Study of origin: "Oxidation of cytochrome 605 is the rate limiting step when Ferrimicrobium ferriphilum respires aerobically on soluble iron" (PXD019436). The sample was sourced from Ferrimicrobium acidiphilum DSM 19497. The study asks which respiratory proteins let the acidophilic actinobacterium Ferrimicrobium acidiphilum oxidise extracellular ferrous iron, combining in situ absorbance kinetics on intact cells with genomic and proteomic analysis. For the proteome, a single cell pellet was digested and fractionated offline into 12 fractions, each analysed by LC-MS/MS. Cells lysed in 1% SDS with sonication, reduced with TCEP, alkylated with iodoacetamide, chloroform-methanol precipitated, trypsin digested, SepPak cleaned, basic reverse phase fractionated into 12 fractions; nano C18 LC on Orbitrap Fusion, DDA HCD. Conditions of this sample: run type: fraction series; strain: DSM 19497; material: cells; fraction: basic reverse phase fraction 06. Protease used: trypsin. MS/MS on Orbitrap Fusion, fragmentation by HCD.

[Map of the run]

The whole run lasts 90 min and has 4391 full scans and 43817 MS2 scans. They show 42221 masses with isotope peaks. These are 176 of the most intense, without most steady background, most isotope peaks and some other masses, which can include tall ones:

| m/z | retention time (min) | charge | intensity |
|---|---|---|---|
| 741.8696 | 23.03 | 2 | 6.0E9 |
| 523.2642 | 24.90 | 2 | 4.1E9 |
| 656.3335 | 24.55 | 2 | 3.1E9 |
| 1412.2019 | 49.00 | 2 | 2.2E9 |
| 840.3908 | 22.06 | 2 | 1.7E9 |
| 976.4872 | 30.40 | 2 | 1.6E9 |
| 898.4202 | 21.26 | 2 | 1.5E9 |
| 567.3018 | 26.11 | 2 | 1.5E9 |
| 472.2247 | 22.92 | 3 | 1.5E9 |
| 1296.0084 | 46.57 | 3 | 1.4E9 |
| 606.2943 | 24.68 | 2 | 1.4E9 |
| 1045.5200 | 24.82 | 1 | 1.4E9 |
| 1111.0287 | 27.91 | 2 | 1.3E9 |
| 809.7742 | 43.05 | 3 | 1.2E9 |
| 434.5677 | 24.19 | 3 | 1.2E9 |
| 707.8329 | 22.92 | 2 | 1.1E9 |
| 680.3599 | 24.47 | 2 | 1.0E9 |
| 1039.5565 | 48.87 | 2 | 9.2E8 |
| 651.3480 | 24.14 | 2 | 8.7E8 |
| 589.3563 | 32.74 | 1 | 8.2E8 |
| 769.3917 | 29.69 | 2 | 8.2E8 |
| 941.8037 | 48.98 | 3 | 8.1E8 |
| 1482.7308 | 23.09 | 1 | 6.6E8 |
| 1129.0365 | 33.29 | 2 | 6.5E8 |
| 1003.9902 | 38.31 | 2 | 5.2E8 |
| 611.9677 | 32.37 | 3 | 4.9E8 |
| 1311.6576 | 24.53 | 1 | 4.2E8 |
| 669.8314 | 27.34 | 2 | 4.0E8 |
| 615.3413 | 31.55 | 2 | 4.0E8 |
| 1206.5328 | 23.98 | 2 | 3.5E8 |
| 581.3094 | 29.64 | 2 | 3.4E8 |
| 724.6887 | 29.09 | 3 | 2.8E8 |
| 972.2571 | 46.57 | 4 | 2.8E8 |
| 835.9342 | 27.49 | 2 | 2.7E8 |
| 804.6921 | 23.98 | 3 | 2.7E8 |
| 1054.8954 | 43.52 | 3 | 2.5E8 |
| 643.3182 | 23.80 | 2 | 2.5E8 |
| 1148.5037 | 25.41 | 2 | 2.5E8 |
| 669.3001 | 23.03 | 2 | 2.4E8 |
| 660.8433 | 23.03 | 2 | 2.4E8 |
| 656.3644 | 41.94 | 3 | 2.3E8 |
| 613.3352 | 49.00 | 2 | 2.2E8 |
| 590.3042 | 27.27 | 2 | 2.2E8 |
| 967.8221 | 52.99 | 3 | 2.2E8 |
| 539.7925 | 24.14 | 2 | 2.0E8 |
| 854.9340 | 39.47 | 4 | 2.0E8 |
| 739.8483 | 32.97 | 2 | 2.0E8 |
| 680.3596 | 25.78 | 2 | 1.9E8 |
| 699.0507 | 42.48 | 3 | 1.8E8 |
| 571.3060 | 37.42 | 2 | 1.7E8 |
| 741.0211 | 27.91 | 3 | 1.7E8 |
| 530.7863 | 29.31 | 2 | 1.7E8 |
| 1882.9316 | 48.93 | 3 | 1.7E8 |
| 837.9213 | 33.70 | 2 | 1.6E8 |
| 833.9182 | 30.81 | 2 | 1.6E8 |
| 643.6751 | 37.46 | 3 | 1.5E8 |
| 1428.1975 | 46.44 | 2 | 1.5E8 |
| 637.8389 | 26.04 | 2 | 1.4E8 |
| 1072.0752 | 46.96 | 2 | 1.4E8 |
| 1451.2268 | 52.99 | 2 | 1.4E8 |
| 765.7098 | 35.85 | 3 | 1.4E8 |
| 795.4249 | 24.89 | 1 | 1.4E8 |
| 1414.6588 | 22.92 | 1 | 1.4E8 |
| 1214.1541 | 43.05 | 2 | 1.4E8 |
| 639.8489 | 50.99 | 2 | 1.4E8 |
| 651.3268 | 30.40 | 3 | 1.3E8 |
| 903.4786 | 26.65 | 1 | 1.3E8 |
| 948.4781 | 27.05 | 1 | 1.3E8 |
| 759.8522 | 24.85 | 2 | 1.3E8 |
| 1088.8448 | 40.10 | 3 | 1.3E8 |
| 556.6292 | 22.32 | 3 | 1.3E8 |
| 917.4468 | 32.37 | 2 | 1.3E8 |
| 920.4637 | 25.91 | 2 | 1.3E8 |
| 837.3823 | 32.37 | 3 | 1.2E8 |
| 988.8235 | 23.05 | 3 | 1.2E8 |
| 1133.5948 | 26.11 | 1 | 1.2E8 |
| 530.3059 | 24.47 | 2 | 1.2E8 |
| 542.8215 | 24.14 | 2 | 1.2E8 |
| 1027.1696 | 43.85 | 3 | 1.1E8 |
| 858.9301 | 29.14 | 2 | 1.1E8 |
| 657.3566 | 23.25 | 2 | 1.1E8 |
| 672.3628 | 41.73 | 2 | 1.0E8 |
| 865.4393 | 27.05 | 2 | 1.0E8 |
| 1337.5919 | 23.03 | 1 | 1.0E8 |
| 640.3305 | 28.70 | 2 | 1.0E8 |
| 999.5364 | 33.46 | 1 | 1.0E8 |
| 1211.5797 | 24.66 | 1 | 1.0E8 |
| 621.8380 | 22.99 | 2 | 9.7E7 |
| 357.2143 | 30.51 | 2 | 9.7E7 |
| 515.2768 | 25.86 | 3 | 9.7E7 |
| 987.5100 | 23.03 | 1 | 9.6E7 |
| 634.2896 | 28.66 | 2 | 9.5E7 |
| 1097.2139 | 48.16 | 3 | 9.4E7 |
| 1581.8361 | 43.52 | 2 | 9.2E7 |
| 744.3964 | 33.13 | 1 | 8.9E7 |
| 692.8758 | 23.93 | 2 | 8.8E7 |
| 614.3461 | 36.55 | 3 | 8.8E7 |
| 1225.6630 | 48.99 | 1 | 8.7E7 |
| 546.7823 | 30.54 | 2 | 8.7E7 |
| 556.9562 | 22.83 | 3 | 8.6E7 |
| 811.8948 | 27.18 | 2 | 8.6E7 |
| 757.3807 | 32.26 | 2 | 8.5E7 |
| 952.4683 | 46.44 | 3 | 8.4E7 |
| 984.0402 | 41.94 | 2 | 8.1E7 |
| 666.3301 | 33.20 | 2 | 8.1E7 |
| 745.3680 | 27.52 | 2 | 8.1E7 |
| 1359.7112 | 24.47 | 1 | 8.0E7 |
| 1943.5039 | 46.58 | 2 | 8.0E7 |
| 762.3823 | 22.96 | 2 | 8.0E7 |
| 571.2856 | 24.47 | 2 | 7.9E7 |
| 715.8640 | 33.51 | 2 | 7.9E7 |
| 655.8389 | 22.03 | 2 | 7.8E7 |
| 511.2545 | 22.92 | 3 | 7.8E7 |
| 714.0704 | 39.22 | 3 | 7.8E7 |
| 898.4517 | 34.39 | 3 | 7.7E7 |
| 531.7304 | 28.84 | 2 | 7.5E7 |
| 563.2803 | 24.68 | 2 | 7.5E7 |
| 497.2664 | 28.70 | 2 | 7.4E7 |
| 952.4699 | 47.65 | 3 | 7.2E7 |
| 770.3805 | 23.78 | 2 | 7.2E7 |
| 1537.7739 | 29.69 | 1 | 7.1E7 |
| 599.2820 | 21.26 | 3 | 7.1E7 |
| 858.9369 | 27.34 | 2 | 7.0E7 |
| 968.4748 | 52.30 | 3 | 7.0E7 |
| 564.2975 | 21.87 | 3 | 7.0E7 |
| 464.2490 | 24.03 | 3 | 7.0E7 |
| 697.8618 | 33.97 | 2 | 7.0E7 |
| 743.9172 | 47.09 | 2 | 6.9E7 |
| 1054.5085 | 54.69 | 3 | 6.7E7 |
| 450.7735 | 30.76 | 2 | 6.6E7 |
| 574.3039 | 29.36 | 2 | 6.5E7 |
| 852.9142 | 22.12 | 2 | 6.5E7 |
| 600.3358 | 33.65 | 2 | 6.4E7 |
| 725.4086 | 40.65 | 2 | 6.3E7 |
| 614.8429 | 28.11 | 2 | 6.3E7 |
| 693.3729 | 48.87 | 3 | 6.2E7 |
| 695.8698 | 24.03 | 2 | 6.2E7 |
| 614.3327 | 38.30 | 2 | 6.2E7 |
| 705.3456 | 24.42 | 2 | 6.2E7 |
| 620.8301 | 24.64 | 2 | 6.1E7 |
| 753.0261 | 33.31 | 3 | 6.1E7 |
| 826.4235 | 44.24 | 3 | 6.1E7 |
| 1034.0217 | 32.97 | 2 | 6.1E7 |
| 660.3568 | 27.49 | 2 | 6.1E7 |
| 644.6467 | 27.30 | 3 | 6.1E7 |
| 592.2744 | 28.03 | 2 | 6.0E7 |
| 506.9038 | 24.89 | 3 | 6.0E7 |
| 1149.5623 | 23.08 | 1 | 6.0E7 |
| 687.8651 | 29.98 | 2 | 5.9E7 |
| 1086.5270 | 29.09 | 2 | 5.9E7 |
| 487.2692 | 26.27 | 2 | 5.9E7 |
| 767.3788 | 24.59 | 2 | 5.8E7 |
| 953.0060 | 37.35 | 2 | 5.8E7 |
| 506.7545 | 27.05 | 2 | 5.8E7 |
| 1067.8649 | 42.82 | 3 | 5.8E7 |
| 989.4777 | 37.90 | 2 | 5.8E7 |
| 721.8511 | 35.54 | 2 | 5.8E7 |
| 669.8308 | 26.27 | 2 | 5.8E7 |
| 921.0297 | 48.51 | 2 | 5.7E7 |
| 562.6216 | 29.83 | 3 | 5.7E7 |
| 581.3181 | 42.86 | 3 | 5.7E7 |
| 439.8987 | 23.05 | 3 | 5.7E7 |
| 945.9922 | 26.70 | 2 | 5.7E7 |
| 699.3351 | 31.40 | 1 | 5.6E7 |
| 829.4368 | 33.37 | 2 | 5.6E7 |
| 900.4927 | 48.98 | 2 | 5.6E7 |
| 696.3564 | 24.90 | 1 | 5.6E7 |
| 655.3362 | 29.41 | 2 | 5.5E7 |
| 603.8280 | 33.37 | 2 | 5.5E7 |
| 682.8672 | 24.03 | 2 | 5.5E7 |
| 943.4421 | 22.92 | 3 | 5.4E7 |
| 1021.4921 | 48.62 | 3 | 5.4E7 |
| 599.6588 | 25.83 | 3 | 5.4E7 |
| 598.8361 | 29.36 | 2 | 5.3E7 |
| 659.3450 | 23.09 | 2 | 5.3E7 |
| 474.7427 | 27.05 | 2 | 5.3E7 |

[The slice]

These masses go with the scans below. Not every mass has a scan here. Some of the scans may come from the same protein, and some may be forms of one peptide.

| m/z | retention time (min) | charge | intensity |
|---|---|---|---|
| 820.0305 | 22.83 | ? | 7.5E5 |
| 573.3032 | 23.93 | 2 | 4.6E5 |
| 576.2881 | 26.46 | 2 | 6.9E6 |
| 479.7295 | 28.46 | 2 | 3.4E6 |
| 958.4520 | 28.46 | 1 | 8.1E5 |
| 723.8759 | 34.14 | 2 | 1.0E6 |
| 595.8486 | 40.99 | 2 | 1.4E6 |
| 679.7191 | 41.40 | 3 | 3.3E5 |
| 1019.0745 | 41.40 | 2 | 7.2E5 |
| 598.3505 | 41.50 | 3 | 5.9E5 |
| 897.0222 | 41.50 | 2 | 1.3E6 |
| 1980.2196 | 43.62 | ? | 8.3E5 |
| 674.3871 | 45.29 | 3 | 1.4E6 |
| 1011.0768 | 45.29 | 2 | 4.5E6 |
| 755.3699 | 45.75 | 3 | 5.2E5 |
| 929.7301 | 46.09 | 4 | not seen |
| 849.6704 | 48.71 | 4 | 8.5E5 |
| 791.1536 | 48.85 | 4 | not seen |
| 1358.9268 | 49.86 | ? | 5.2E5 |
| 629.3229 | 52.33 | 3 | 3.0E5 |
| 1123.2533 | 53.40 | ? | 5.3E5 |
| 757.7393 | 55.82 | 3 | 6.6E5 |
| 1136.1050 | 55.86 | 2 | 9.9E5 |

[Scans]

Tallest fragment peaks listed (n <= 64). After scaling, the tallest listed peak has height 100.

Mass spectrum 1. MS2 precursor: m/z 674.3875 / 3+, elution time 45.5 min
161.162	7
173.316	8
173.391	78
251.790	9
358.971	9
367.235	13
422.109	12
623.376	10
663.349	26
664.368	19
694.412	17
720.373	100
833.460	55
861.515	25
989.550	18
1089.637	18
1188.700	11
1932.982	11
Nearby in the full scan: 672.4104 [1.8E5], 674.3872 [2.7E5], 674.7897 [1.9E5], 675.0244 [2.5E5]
First choice: IDPIIAAPVAAGVLGGSMLGAK (0.90)
Protein: Probable membrane transporter protein (FEAC_19270, A0A0D8FVP8)
Peaks accounted for:
663.35: y7
720.37: y8
833.46: y9
989.55: y11
664.37: y15^2
623.38: b6
694.41: b7
1089.64: b12
1188.70: b13

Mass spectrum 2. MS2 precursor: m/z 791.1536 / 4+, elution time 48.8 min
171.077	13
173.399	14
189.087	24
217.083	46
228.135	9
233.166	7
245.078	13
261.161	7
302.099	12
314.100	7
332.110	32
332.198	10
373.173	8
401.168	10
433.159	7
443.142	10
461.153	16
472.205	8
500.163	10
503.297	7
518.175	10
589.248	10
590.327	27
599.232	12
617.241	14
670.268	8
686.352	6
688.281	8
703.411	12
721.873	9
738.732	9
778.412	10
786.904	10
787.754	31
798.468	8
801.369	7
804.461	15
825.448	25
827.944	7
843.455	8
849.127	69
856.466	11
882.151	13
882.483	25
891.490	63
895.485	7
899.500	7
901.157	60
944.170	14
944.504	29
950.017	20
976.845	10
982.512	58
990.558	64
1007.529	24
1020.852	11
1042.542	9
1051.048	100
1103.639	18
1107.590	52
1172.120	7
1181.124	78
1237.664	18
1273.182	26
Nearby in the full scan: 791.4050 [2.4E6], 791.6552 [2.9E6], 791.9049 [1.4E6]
First choice: TDDEGVAIFISDTSDKLNHLVSTLSTAGVR (0.99)
Protein: Uncharacterized protein (FEAC_05030, A0A0D8FX19)
Peaks accounted for:
503.30: y5
590.33: y6
703.41: y7
804.46: y8
891.49: y9
990.56: y10
1103.64: y11
798.47: y15^2
899.50: y17^2
950.02: y18^2
1007.53: y19^2
1051.05: y20^2
1107.59: y21^2
738.73: y21^3
1181.12: y22^2
787.75: y22^3
1237.66: y23^2
825.45: y23^3
1273.18: y24^2
849.13: y24^3
882.15: y25^3
901.16: y26^3
944.17: y27^3
982.51: y28^3
1020.85: y29^3
217.08: b2
332.11: b3
461.15: b4
518.18: b5
617.24: b6
688.28: b7
801.37: b8
1042.54: y20-17^2
1172.12: y22-18^2
314.10: b3-18
443.14: b4-18
500.16: b5-18
599.23: b6-18
670.27: b7-18
189.09: a2
433.16: a4
589.25: a6
786.90: precursor-17^4
228.14: int LN
233.17: int IF-28
245.08: int DE
261.16: int IF
302.10: int DEG
332.20: int AIF
401.17: int DEGV
882.48: y25^3 13C
944.50: y27^3 13C

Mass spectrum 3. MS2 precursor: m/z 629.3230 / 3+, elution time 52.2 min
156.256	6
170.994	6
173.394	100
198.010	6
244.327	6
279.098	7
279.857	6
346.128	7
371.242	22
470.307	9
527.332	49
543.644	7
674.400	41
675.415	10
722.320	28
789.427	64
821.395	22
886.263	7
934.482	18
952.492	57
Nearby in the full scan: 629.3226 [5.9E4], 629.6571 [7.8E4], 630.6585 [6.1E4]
First choice: FC(+57.02)SLVDVLYDFGVPVR (0.99)
Protein: AFG1-like ATPase (FEAC_00760, A0A0D8FYH3)
Peaks accounted for:
371.24: y3
470.31: y4
527.33: y5
674.40: y6
789.43: y7
952.49: y8
722.32: b6
821.40: b7
934.48: b8
279.10: int YD

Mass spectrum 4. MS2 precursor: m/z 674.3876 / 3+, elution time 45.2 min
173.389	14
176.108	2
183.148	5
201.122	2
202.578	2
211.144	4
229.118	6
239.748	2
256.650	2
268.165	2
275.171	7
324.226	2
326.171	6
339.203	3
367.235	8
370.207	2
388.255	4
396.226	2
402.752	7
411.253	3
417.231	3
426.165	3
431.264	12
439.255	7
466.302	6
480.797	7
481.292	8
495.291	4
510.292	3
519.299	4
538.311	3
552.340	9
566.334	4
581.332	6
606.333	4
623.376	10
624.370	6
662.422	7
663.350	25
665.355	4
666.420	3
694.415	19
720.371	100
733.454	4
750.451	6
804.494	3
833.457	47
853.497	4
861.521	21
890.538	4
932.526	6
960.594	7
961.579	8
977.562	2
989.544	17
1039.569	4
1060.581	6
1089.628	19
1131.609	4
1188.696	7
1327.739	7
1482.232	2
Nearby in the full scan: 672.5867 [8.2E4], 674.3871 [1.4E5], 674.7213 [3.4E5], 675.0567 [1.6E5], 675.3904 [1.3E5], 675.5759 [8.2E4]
The same precursor as scan 1 and at about the same time. The peaks in common include that scan's b6, b7, b12, b13, y7, y8, y9 and y11.
First choice: IDPIIAAPVAAGVLGGSMLGAK (0.99)
Protein: Probable membrane transporter protein (FEAC_19270, A0A0D8FVP8)
Peaks accounted for:
275.17: y3
388.26: y4
519.30: y5
606.33: y6
663.35: y7
720.37: y8
833.46: y9
417.23: y9^2
932.53: y10
989.54: y11
1060.58: y12
1131.61: y13
1327.74: y15
229.12: b2
326.17: b3
439.26: b4
552.34: b5
623.38: b6
694.42: b7
890.54: b9
961.58: b10
1089.63: b12
1188.70: b13
201.12: a2
666.42: a7
183.15: int PI-28
211.14: int PI
268.17: int APV
324.23: int PII
339.20: int AAPV
396.23: int PVAAG
466.30: int PIIAA
495.29: int PVAAGV

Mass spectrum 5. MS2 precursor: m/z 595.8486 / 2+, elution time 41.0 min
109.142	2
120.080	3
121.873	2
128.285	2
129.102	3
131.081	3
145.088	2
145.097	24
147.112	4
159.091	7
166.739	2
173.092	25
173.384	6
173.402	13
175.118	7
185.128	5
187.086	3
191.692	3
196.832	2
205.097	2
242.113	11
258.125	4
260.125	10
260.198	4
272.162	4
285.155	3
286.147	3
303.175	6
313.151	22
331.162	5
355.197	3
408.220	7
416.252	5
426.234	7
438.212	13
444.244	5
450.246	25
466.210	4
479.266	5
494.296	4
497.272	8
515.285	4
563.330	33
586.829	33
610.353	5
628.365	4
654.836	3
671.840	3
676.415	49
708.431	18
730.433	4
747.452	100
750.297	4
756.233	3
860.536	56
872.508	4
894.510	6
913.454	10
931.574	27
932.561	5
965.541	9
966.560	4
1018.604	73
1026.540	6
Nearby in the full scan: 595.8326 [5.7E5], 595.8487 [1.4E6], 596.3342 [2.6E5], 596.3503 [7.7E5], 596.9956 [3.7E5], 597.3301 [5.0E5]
First choice: TASALALLFQR (0.99)
Protein: histidine kinase (cssS, A0A0D8FSL2)
Peaks accounted for:
175.12: y1
303.18: y2
450.25: y3
563.33: y4
676.42: y5
747.45: y6
860.54: y7
931.57: y8
1018.60: y9
173.09: b2
260.13: b3
331.16: b4
444.24: b5
515.29: b6
628.37: b7
242.11: b3-18
313.15: b4-18
426.23: b5-18
497.27: b6-18
610.35: b7-18
145.10: a2
416.25: a5
185.13: int AL
272.16: int SAL
120.08: imm F

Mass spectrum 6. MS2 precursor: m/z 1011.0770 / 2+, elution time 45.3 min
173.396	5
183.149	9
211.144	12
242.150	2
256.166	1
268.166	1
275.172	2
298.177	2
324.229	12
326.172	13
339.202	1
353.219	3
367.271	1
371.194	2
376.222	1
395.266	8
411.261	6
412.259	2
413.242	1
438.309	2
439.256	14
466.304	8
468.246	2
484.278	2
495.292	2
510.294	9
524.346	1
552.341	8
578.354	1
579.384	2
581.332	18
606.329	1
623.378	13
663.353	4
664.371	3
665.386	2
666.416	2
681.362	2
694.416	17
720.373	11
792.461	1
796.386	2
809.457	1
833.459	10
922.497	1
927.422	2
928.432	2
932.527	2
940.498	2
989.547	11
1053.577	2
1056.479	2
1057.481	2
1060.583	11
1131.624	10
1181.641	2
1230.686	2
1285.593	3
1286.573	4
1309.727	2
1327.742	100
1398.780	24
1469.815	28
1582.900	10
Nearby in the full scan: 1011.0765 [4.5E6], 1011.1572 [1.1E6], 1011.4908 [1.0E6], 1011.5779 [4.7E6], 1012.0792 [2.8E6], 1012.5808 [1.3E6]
The same neutral mass as scan 1, in a different charge state and at about the same time. Shared peaks include scan 1's b6, b7, y7, y8, y9, y11 and y15^2.
First choice: IDPIIAAPVAAGVLGGSMLGAK (0.98)
Protein: Probable membrane transporter protein (FEAC_19270, A0A0D8FVP8)
Peaks accounted for:
275.17: y3
606.33: y6
663.35: y7
720.37: y8
833.46: y9
932.53: y10
989.55: y11
1060.58: y12
1131.62: y13
1230.69: y14
1327.74: y15
664.37: y15^2
1398.78: y16
1469.82: y17
1582.90: y18
326.17: b3
439.26: b4
552.34: b5
623.38: b6
694.42: b7
1309.73: y15-18
298.18: a3
411.26: a4
524.35: a5
666.42: a7
183.15: int PI-28
211.14: int PI
242.15: int VAA
256.17: int IAA
268.17: int APV
324.23: int PII
339.20: int AAPV
353.22: int IAAP
395.27: int PIIA
466.30: int PIIAA
495.29: int PVAAGV

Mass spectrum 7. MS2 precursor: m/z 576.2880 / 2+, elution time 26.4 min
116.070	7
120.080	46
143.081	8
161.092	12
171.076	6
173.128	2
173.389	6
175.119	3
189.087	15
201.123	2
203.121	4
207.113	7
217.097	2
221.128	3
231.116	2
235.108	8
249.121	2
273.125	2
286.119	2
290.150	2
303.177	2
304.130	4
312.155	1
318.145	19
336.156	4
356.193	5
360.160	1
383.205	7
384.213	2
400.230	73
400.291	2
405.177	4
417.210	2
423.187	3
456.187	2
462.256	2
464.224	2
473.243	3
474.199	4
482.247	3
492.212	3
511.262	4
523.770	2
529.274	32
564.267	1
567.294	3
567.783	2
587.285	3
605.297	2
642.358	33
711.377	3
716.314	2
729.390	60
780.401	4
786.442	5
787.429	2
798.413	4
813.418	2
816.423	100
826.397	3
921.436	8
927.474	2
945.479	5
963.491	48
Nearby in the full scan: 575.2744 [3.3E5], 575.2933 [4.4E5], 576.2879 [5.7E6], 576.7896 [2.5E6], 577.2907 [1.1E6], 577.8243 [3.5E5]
First choice: STFSSLEPGAR (0.99)
Protein: Riboflavin synthase (ribE, A0A0D8FTR9)
Peaks accounted for:
175.12: y1
303.18: y3
400.23: y4
529.27: y5
642.36: y6
729.39: y7
816.42: y8
963.49: y9
482.25: y9^2
189.09: b2
336.16: b3
423.19: b4
383.21: y4-17
511.26: y5-18
711.38: y7-18
356.19: y7-18^2
798.41: y8-18
945.48: y9-18
473.24: y9-18^2
523.77: y10-18^2
171.08: b2-18
318.15: b3-18
405.18: b4-18
492.21: b5-18
605.30: b6-18
161.09: a2
173.13: int SL-28
201.12: int SL
207.11: int FS-28
217.10: int FS-18
221.13: int TF-28
235.11: int FS
249.12: int TF
120.08: imm F

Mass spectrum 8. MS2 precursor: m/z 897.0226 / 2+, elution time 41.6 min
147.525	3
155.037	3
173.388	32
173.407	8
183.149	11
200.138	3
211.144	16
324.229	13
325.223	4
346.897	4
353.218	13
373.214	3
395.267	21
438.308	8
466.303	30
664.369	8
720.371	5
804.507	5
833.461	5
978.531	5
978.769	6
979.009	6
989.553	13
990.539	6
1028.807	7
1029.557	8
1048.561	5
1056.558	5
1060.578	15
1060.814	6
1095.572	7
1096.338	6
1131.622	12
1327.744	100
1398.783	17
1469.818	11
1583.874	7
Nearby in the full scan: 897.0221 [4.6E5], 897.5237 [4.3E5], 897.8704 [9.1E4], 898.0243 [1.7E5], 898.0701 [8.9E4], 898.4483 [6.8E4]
Relative to scan 6, this peptide measures about 228.11 Da lighter. The peaks in common include scan 6's y9, y11, y12, y13, y15, y15^2, y16 and y17. Moved by the same mass: scan 6's b4 to 211.14 (b2 here), b5 to 324.23 (b3 here), b6 to 395.27 (b4 here), b7 to 466.30 (b5 here).
First choice: PIIAAPVAAGVLGGSMLGAK (0.90)
Protein: Probable membrane transporter protein (FEAC_19270, A0A0D8FVP8)
Peaks accounted for:
720.37: y8
833.46: y9
989.55: y11
1060.58: y12
1131.62: y13
1327.74: y15
664.37: y15^2
1398.78: y16
1469.82: y17
211.14: b2
324.23: b3
395.27: b4
466.30: b5
804.51: b9
200.14: y2-18
183.15: a2
438.31: a5
353.22: int IAAP

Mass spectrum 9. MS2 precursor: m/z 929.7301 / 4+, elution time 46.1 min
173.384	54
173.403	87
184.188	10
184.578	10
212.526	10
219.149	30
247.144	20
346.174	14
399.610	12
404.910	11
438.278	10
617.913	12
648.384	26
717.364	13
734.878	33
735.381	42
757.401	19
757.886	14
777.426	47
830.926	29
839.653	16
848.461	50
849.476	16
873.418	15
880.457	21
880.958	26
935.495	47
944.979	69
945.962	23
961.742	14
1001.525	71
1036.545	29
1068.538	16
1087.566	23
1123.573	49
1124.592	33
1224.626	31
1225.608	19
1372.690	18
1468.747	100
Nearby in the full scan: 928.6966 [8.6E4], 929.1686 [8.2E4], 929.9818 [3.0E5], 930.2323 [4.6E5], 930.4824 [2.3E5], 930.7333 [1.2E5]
First choice: not identified

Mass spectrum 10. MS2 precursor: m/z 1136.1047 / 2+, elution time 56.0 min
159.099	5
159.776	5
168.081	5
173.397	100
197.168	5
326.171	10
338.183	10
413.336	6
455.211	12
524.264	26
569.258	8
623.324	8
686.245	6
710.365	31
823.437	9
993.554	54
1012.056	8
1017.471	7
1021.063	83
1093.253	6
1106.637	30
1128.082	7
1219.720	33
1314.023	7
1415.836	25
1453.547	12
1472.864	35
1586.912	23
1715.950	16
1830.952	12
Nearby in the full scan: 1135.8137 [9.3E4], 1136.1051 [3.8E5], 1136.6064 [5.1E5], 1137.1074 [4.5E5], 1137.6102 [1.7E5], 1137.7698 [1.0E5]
First choice: ETPLDENGPVLLGLLSVWYR (0.99)
Protein: Glucose-6-phosphate isomerase (pgi, A0A0D8FXW8)
Peaks accounted for:
338.18: y2
524.26: y3
623.32: y4
710.37: y5
823.44: y6
993.55: y8
1106.64: y9
1219.72: y10
1415.84: y12
1472.86: y13
1586.91: y14
1715.95: y15
1830.95: y16
1021.06: y18^2
1012.06: y18-18^2
326.17: int PLD
455.21: int PLDE
569.26: int PLDEN

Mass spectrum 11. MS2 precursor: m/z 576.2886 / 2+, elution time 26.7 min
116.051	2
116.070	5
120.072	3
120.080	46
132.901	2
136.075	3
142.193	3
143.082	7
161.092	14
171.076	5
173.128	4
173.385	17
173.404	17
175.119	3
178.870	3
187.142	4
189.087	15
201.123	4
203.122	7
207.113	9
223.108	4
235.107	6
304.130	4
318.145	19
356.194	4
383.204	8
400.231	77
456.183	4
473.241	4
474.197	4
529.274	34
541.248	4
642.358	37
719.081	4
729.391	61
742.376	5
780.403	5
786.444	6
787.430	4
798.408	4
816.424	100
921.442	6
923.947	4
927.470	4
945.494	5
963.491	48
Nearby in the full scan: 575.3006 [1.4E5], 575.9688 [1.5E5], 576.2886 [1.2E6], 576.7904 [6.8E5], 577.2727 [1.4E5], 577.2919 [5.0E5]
The same precursor as scan 7 and at about the same time. Shared peaks include scan 7's b2, y1, y4, y5, y6, y7, y8 and y9.
First choice: STFSSLEPGAR (0.99)
Protein: Riboflavin synthase (ribE, A0A0D8FTR9)
Peaks accounted for:
175.12: y1
400.23: y4
529.27: y5
642.36: y6
729.39: y7
816.42: y8
963.49: y9
189.09: b2
383.20: y4-17
356.19: y7-18^2
798.41: y8-18
473.24: y9-18^2
171.08: b2-18
318.15: b3-18
161.09: a2
173.13: int SL-28
201.12: int SL
207.11: int FS-28
235.11: int FS
120.08: imm F

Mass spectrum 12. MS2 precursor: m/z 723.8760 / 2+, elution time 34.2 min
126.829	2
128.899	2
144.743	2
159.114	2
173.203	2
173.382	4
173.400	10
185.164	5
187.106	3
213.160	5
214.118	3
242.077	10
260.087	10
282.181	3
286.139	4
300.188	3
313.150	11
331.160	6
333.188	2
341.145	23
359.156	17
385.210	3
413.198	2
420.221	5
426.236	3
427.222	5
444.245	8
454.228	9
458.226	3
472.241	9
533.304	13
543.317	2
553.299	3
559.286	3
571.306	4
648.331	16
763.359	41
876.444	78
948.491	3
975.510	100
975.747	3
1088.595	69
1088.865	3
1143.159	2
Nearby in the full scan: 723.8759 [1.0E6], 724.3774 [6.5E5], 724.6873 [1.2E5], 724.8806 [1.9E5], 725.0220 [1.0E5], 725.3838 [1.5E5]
First choice: GDSVIVIDDLSTGR (0.99)
Protein: dTDP-glucose 4,6-dehydratase 2 (rffG2, A0A0D8FWY1)
Peaks accounted for:
333.19: y3
420.22: y4
533.30: y5
648.33: y6
763.36: y7
876.44: y8
975.51: y9
1088.60: y10
260.09: b3
359.16: b4
472.24: b5
571.31: b6
242.08: b3-18
341.15: b4-18
454.23: b5-18
553.30: b6-18
331.16: a4
444.25: a5
543.32: a6
159.11: int SV-28
185.16: int VI-28
187.11: int SV
213.16: int VI

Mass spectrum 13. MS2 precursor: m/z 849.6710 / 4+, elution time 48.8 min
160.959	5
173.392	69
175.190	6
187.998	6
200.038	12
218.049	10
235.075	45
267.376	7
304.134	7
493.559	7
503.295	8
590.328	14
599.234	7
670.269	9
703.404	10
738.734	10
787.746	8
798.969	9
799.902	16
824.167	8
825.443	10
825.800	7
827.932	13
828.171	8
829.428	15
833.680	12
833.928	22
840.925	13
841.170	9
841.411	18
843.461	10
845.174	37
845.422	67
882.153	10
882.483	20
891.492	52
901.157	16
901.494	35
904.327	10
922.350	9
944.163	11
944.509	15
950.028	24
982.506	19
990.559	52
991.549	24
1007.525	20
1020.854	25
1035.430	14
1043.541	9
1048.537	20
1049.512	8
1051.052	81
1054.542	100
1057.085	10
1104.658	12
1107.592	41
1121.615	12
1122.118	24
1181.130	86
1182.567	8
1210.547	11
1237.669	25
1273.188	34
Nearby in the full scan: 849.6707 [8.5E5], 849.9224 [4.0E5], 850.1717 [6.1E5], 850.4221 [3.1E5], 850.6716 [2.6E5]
Against scan 2, the neutral mass is about 234.07 Da heavier. Recurring here: that scan's y23^2, y23^3, y24^2, y25^3, y26^3, y27^3, y28^3 and y29^3. Shifted by that mass: that scan's b7 to 922.35 (b9 here), b8 to 1035.43 (b10 here).
First choice: SM(+15.99)TDDEGVAIFISDTSDKLNHLVSTLSTAGVR (0.99)
Protein: Uncharacterized protein (FEAC_05030, A0A0D8FX19)
Peaks accounted for:
503.30: y5
590.33: y6
703.40: y7
891.49: y9
990.56: y10
950.03: y18^2
1007.53: y19^2
1051.05: y20^2
1107.59: y21^2
738.73: y21^3
1181.13: y22^2
787.75: y22^3
1237.67: y23^2
825.44: y23^3
1273.19: y24^2
882.15: y25^3
901.16: y26^3
944.16: y27^3
982.51: y28^3
1020.85: y29^3
1054.54: y30^3
235.08: b2
922.35: b9
1035.43: b10
904.33: b9-18
845.17: precursor-18^4
845.42: precursor-17^4
882.48: y25^3 13C
901.49: y26^3 13C

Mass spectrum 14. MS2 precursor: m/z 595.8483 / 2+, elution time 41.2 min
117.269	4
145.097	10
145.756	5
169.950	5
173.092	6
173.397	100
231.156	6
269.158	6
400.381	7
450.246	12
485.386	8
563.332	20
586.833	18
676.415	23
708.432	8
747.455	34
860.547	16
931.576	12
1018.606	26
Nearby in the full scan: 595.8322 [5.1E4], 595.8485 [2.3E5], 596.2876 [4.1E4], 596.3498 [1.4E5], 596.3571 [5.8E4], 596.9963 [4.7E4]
The same precursor as scan 5 and at about the same time. The peaks in common include scan 5's b2, y3, y4, y5, y6, y7, y8 and y9.
First choice: TASALALLFQR (0.99)
Protein: histidine kinase (cssS, A0A0D8FSL2)
Peaks accounted for:
450.25: y3
563.33: y4
676.42: y5
747.46: y6
860.55: y7
931.58: y8
1018.61: y9
173.09: b2
145.10: a2

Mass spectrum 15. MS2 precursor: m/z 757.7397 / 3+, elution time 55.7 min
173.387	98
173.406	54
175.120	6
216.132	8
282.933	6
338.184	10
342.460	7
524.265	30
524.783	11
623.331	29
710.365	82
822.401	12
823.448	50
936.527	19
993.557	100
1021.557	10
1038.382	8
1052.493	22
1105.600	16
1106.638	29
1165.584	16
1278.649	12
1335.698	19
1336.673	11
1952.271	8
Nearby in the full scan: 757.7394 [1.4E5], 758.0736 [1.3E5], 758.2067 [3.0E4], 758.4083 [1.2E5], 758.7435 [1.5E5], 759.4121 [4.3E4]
Same neutral mass as scan 10, at another charge and at about the same time. Shared peaks include scan 10's y2, y3, y4, y5, y6, y8 and y9.
First choice: ETPLDENGPVLLGLLSVWYR (0.99)
Protein: Glucose-6-phosphate isomerase (pgi, A0A0D8FXW8)
Peaks accounted for:
175.12: y1
338.18: y2
524.27: y3
623.33: y4
710.37: y5
823.45: y6
936.53: y7
993.56: y8
1106.64: y9
1052.49: b10
1165.58: b11

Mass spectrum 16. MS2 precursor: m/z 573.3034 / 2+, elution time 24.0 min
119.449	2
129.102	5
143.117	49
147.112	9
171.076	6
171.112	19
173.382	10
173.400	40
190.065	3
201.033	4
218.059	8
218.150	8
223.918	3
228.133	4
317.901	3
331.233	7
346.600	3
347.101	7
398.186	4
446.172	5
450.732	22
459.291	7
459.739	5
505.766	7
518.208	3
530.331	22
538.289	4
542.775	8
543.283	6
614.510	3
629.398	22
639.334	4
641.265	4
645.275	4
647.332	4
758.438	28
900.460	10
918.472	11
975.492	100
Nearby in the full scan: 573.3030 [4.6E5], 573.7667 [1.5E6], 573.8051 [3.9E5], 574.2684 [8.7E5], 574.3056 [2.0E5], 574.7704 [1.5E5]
First choice: AVGC(+57.02)EVAQIAK (0.99)
Protein: YbaK / prolyl-tRNA synthetases associated domain protein (FEAC_05350, A0A0D8FXB9)
Peaks accounted for:
147.11: y1
218.15: y2
331.23: y3
459.29: y4
530.33: y5
629.40: y6
758.44: y7
918.47: y8
459.74: y8^2
975.49: y9
171.11: b2
228.13: b3
129.10: y1-18
900.46: y8-18
450.73: y8-18^2
143.12: a2
190.07: int GC(+57.02)-28
218.06: int GC(+57.02)
347.10: int GC(+57.02)E
446.17: int VGC(+57.02)E

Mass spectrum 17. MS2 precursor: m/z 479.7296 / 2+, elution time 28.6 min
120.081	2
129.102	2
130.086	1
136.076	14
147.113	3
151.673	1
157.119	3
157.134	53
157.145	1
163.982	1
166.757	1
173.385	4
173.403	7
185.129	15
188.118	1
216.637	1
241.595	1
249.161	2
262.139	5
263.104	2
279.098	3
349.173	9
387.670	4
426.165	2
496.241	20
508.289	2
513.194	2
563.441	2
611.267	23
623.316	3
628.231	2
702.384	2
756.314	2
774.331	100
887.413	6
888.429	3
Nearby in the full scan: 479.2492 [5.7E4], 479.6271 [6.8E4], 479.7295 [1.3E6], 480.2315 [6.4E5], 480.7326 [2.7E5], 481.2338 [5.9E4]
First choice: ALYDFSDK (0.99)
Protein: Glucose-6-phosphate isomerase (pgi, A0A0D8FXW8)
Peaks accounted for:
147.11: y1
262.14: y2
349.17: y3
496.24: y4
611.27: y5
774.33: y6
387.67: y6^2
887.41: y7
185.13: b2
129.10: y1-18
130.09: y1-17
756.31: y6-18
157.13: a2
263.10: int DF
279.10: int YD
426.17: int YDF
120.08: imm F
136.08: imm Y

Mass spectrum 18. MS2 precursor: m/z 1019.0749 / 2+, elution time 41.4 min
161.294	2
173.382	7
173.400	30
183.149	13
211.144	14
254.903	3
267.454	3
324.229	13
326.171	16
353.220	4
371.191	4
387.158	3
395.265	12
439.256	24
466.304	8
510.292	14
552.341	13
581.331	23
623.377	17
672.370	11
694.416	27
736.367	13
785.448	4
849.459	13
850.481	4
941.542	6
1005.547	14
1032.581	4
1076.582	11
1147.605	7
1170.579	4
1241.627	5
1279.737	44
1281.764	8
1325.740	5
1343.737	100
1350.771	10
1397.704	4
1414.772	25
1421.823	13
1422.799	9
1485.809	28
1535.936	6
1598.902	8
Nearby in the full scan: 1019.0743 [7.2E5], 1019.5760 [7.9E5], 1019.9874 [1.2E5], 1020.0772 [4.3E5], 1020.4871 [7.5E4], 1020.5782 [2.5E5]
Against scan 4, the neutral mass is about 15.99 Da heavier. Recurring here: that scan's b3, b4, b5, b6 and b7. Moved by the same mass: that scan's y8 to 736.37, y9 to 849.46, y11 to 1005.55, y12 to 1076.58, y13 to 1147.61.
First choice: IDPIIAAPVAAGVLGGSM(+15.99)LGAK (0.90)
Protein: Probable membrane transporter protein (FEAC_19270, A0A0D8FVP8)
Peaks accounted for:
736.37: y8
849.46: y9
1005.55: y11
1076.58: y12
1147.61: y13
1343.74: y15
672.37: y15^2
1414.77: y16
1485.81: y17
1598.90: y18
326.17: b3
439.26: b4
552.34: b5
623.38: b6
694.42: b7
785.45: y9-64
941.54: y11-64
1279.74: y15-64
1325.74: y15-18
1350.77: y16-64
1421.82: y17-64
183.15: int PI-28
211.14: int PI
324.23: int PII
353.22: int IAAP
395.27: int PIIA
466.30: int PIIAA

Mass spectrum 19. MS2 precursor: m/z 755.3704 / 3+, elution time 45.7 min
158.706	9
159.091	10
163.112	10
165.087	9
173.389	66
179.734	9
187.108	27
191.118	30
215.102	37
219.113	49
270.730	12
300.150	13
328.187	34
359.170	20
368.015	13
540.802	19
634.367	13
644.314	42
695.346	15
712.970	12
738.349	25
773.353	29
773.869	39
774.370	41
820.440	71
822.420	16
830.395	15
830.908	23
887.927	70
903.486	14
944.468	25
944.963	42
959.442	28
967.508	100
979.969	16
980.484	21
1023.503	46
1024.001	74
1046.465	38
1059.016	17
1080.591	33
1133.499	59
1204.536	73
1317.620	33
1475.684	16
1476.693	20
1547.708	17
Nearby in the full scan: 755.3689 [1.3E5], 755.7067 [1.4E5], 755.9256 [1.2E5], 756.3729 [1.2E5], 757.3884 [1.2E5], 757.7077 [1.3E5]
First choice: FASAIDLASAIASSWEGSSHTR (0.99)
Protein: 7-carboxy-7-deazaguanine synthase (queE, A0A0D8FW57)
Peaks accounted for:
644.31: y6
773.35: y7
959.44: y8
1046.47: y9
1133.50: y10
1204.54: y11
1317.62: y12
1475.68: y14
738.35: y14^2
773.87: y15^2
830.40: y16^2
887.93: y17^2
944.47: y18^2
979.97: y19^2
1023.50: y20^2
1059.02: y21^2
219.11: b2
359.17: b4-18
191.12: a2
159.09: imm W
774.37: y15^2 13C
944.96: y18^2 13C
1024.00: y20^2 13C
1476.69: y14 13C

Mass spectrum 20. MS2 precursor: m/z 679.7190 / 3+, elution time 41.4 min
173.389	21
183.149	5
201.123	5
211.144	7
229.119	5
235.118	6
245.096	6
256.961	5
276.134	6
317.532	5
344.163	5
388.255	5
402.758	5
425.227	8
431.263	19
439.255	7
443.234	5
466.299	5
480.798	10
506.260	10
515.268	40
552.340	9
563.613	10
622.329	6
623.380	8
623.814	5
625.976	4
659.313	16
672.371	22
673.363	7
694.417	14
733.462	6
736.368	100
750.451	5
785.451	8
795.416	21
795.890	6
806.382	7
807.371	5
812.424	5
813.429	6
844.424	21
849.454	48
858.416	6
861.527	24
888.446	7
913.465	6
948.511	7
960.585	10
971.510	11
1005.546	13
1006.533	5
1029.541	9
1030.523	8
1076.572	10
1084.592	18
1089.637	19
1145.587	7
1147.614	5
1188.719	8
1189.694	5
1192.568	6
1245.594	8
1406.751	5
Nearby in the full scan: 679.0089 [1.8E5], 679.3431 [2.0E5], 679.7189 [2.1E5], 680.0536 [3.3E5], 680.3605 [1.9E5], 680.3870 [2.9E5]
The same neutral mass as scan 18, at another charge and at about the same time. Recurring here: that scan's b6, b7, y8, y9, y11, y12, y13 and y15^2.
First choice: IDPIIAAPVAAGVLGGSM(+15.99)LGAK (0.99)
Protein: Probable membrane transporter protein (FEAC_19270, A0A0D8FVP8)
Peaks accounted for:
388.26: y4
622.33: y6
736.37: y8
849.45: y9
425.23: y9^2
948.51: y10
1005.55: y11
1076.57: y12
1147.61: y13
672.37: y15^2
229.12: b2
439.26: b4
552.34: b5
623.38: b6
694.42: b7
1089.64: b12
1188.72: b13
785.45: y9-64
201.12: a2
183.15: int PI-28
211.14: int PI

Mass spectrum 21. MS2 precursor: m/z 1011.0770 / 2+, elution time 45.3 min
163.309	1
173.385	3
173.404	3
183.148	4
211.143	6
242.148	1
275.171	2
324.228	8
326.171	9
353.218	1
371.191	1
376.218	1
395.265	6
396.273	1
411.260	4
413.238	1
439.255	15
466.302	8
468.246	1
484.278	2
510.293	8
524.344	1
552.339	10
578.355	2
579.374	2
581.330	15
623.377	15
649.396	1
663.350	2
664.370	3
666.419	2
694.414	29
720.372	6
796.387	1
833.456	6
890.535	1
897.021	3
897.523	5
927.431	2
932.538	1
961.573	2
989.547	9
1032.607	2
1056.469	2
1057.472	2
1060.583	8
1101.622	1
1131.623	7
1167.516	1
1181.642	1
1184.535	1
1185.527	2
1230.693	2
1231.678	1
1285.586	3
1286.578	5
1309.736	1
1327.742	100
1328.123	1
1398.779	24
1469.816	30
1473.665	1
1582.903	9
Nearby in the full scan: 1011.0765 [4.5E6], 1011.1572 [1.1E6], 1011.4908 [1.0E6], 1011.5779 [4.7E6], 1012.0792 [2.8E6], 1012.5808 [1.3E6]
The same precursor as scan 6 and at about the same time. Shared peaks include scan 6's y12, y13, y14, y15, y15^2, y16, y17 and y18.
First choice: IDPIIAAPVAAGVLGGSMLGAK (0.99)
Protein: Probable membrane transporter protein (FEAC_19270, A0A0D8FVP8)
Peaks accounted for:
275.17: y3
663.35: y7
720.37: y8
833.46: y9
989.55: y11
1060.58: y12
1131.62: y13
1230.69: y14
1327.74: y15
664.37: y15^2
1398.78: y16
1469.82: y17
1582.90: y18
897.02: y20^2
326.17: b3
439.26: b4
552.34: b5
623.38: b6
694.41: b7
890.54: b9
961.57: b10
1032.61: b11
1309.74: y15-18
411.26: a4
524.34: a5
666.42: a7
183.15: int PI-28
211.14: int PI
242.15: int VAA
324.23: int PII
353.22: int IAAP
395.27: int PIIA
466.30: int PIIAA
897.52: y20^2 13C

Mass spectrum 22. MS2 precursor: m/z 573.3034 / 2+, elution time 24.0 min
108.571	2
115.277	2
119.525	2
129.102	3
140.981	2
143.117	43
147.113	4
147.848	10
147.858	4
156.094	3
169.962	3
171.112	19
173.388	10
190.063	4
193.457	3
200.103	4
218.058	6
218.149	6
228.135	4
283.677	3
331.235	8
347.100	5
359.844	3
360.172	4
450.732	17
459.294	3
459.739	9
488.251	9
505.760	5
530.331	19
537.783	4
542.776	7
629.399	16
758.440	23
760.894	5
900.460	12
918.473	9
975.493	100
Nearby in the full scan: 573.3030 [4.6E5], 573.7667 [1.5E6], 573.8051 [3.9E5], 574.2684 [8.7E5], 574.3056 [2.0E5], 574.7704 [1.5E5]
Same precursor as scan 16 and at about the same time. Shared peaks include that scan's y3, y4, y5, y6, y7, y8, y8^2 and y9.
First choice: AVGC(+57.02)EVAQIAK (0.99)
Protein: YbaK / prolyl-tRNA synthetases associated domain protein (FEAC_05350, A0A0D8FXB9)
Peaks accounted for:
147.11: y1
218.15: y2
331.24: y3
459.29: y4
530.33: y5
629.40: y6
758.44: y7
918.47: y8
459.74: y8^2
975.49: y9
488.25: y9^2
537.78: y10^2
171.11: b2
228.14: b3
129.10: y1-18
900.46: y8-18
450.73: y8-18^2
143.12: a2
190.06: int GC(+57.02)-28
200.10: int AQ
218.06: int GC(+57.02)
347.10: int GC(+57.02)E

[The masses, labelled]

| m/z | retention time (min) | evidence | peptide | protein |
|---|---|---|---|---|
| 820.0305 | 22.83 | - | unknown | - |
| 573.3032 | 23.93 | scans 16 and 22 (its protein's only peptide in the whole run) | AVGC(+57.02)EVAQIAK | YbaK / prolyl-tRNA synthetases associated domain protein (A0A0D8FXB9) (rests on one peptide) |
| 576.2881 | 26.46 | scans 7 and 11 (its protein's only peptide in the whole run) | STFSSLEPGAR | ribE (rests on one peptide) |
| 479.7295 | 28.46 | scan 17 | ALYDFSDK | pgi |
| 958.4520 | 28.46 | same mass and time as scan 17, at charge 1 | ALYDFSDK | pgi |
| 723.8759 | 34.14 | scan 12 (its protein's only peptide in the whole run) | GDSVIVIDDLSTGR | rffG2 (rests on one peptide) |
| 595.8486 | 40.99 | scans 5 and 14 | TASALALLFQR | cssS |
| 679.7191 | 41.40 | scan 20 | IDPIIAAPVAAGVLGGSM(+15.99)LGAK | Probable membrane transporter protein (A0A0D8FVP8) |
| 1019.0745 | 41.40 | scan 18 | IDPIIAAPVAAGVLGGSM(+15.99)LGAK | Probable membrane transporter protein (A0A0D8FVP8) |
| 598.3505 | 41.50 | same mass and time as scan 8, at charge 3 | PIIAAPVAAGVLGGSMLGAK | Probable membrane transporter protein (A0A0D8FVP8) |
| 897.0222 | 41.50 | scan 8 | PIIAAPVAAGVLGGSMLGAK | Probable membrane transporter protein (A0A0D8FVP8) |
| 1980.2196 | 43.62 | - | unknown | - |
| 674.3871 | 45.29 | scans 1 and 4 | IDPIIAAPVAAGVLGGSMLGAK | Probable membrane transporter protein (A0A0D8FVP8) |
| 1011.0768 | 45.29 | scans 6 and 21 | IDPIIAAPVAAGVLGGSMLGAK | Probable membrane transporter protein (A0A0D8FVP8) |
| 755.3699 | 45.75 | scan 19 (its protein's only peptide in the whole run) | FASAIDLASAIASSWEGSSHTR | queE (rests on one peptide) |
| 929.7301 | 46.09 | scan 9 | unknown | - |
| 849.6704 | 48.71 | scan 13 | SM(+15.99)TDDEGVAIFISDTSDKLNHLVSTLSTAGVR | Uncharacterized protein (A0A0D8FX19) |
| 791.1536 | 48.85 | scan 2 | TDDEGVAIFISDTSDKLNHLVSTLSTAGVR | Uncharacterized protein (A0A0D8FX19) |
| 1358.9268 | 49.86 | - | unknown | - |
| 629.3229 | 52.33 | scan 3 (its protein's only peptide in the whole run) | FC(+57.02)SLVDVLYDFGVPVR | AFG1-like ATPase (A0A0D8FYH3) (rests on one peptide) |
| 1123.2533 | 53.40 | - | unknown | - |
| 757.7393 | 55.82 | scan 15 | ETPLDENGPVLLGLLSVWYR | pgi |
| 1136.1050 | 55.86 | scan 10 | ETPLDENGPVLLGLLSVWYR | pgi |

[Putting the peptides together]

- Scans 1, 4, 6, 8, 18, 20 and 21: 2 peptides of Probable membrane transporter protein (FEAC_19270, A0A0D8FVP8). These scans cover residues 247-268 of its 299 residues.
- Scans 2 and 13: 2 peptides of Uncharacterized protein (FEAC_05030, A0A0D8FX19). These scans cover residues 59-90 of its 104 residues.
- Scans 10, 15 and 17: 2 peptides of Glucose-6-phosphate isomerase (pgi, A0A0D8FXW8). These scans cover residues 171-178 and 311-330 of its 551 residues.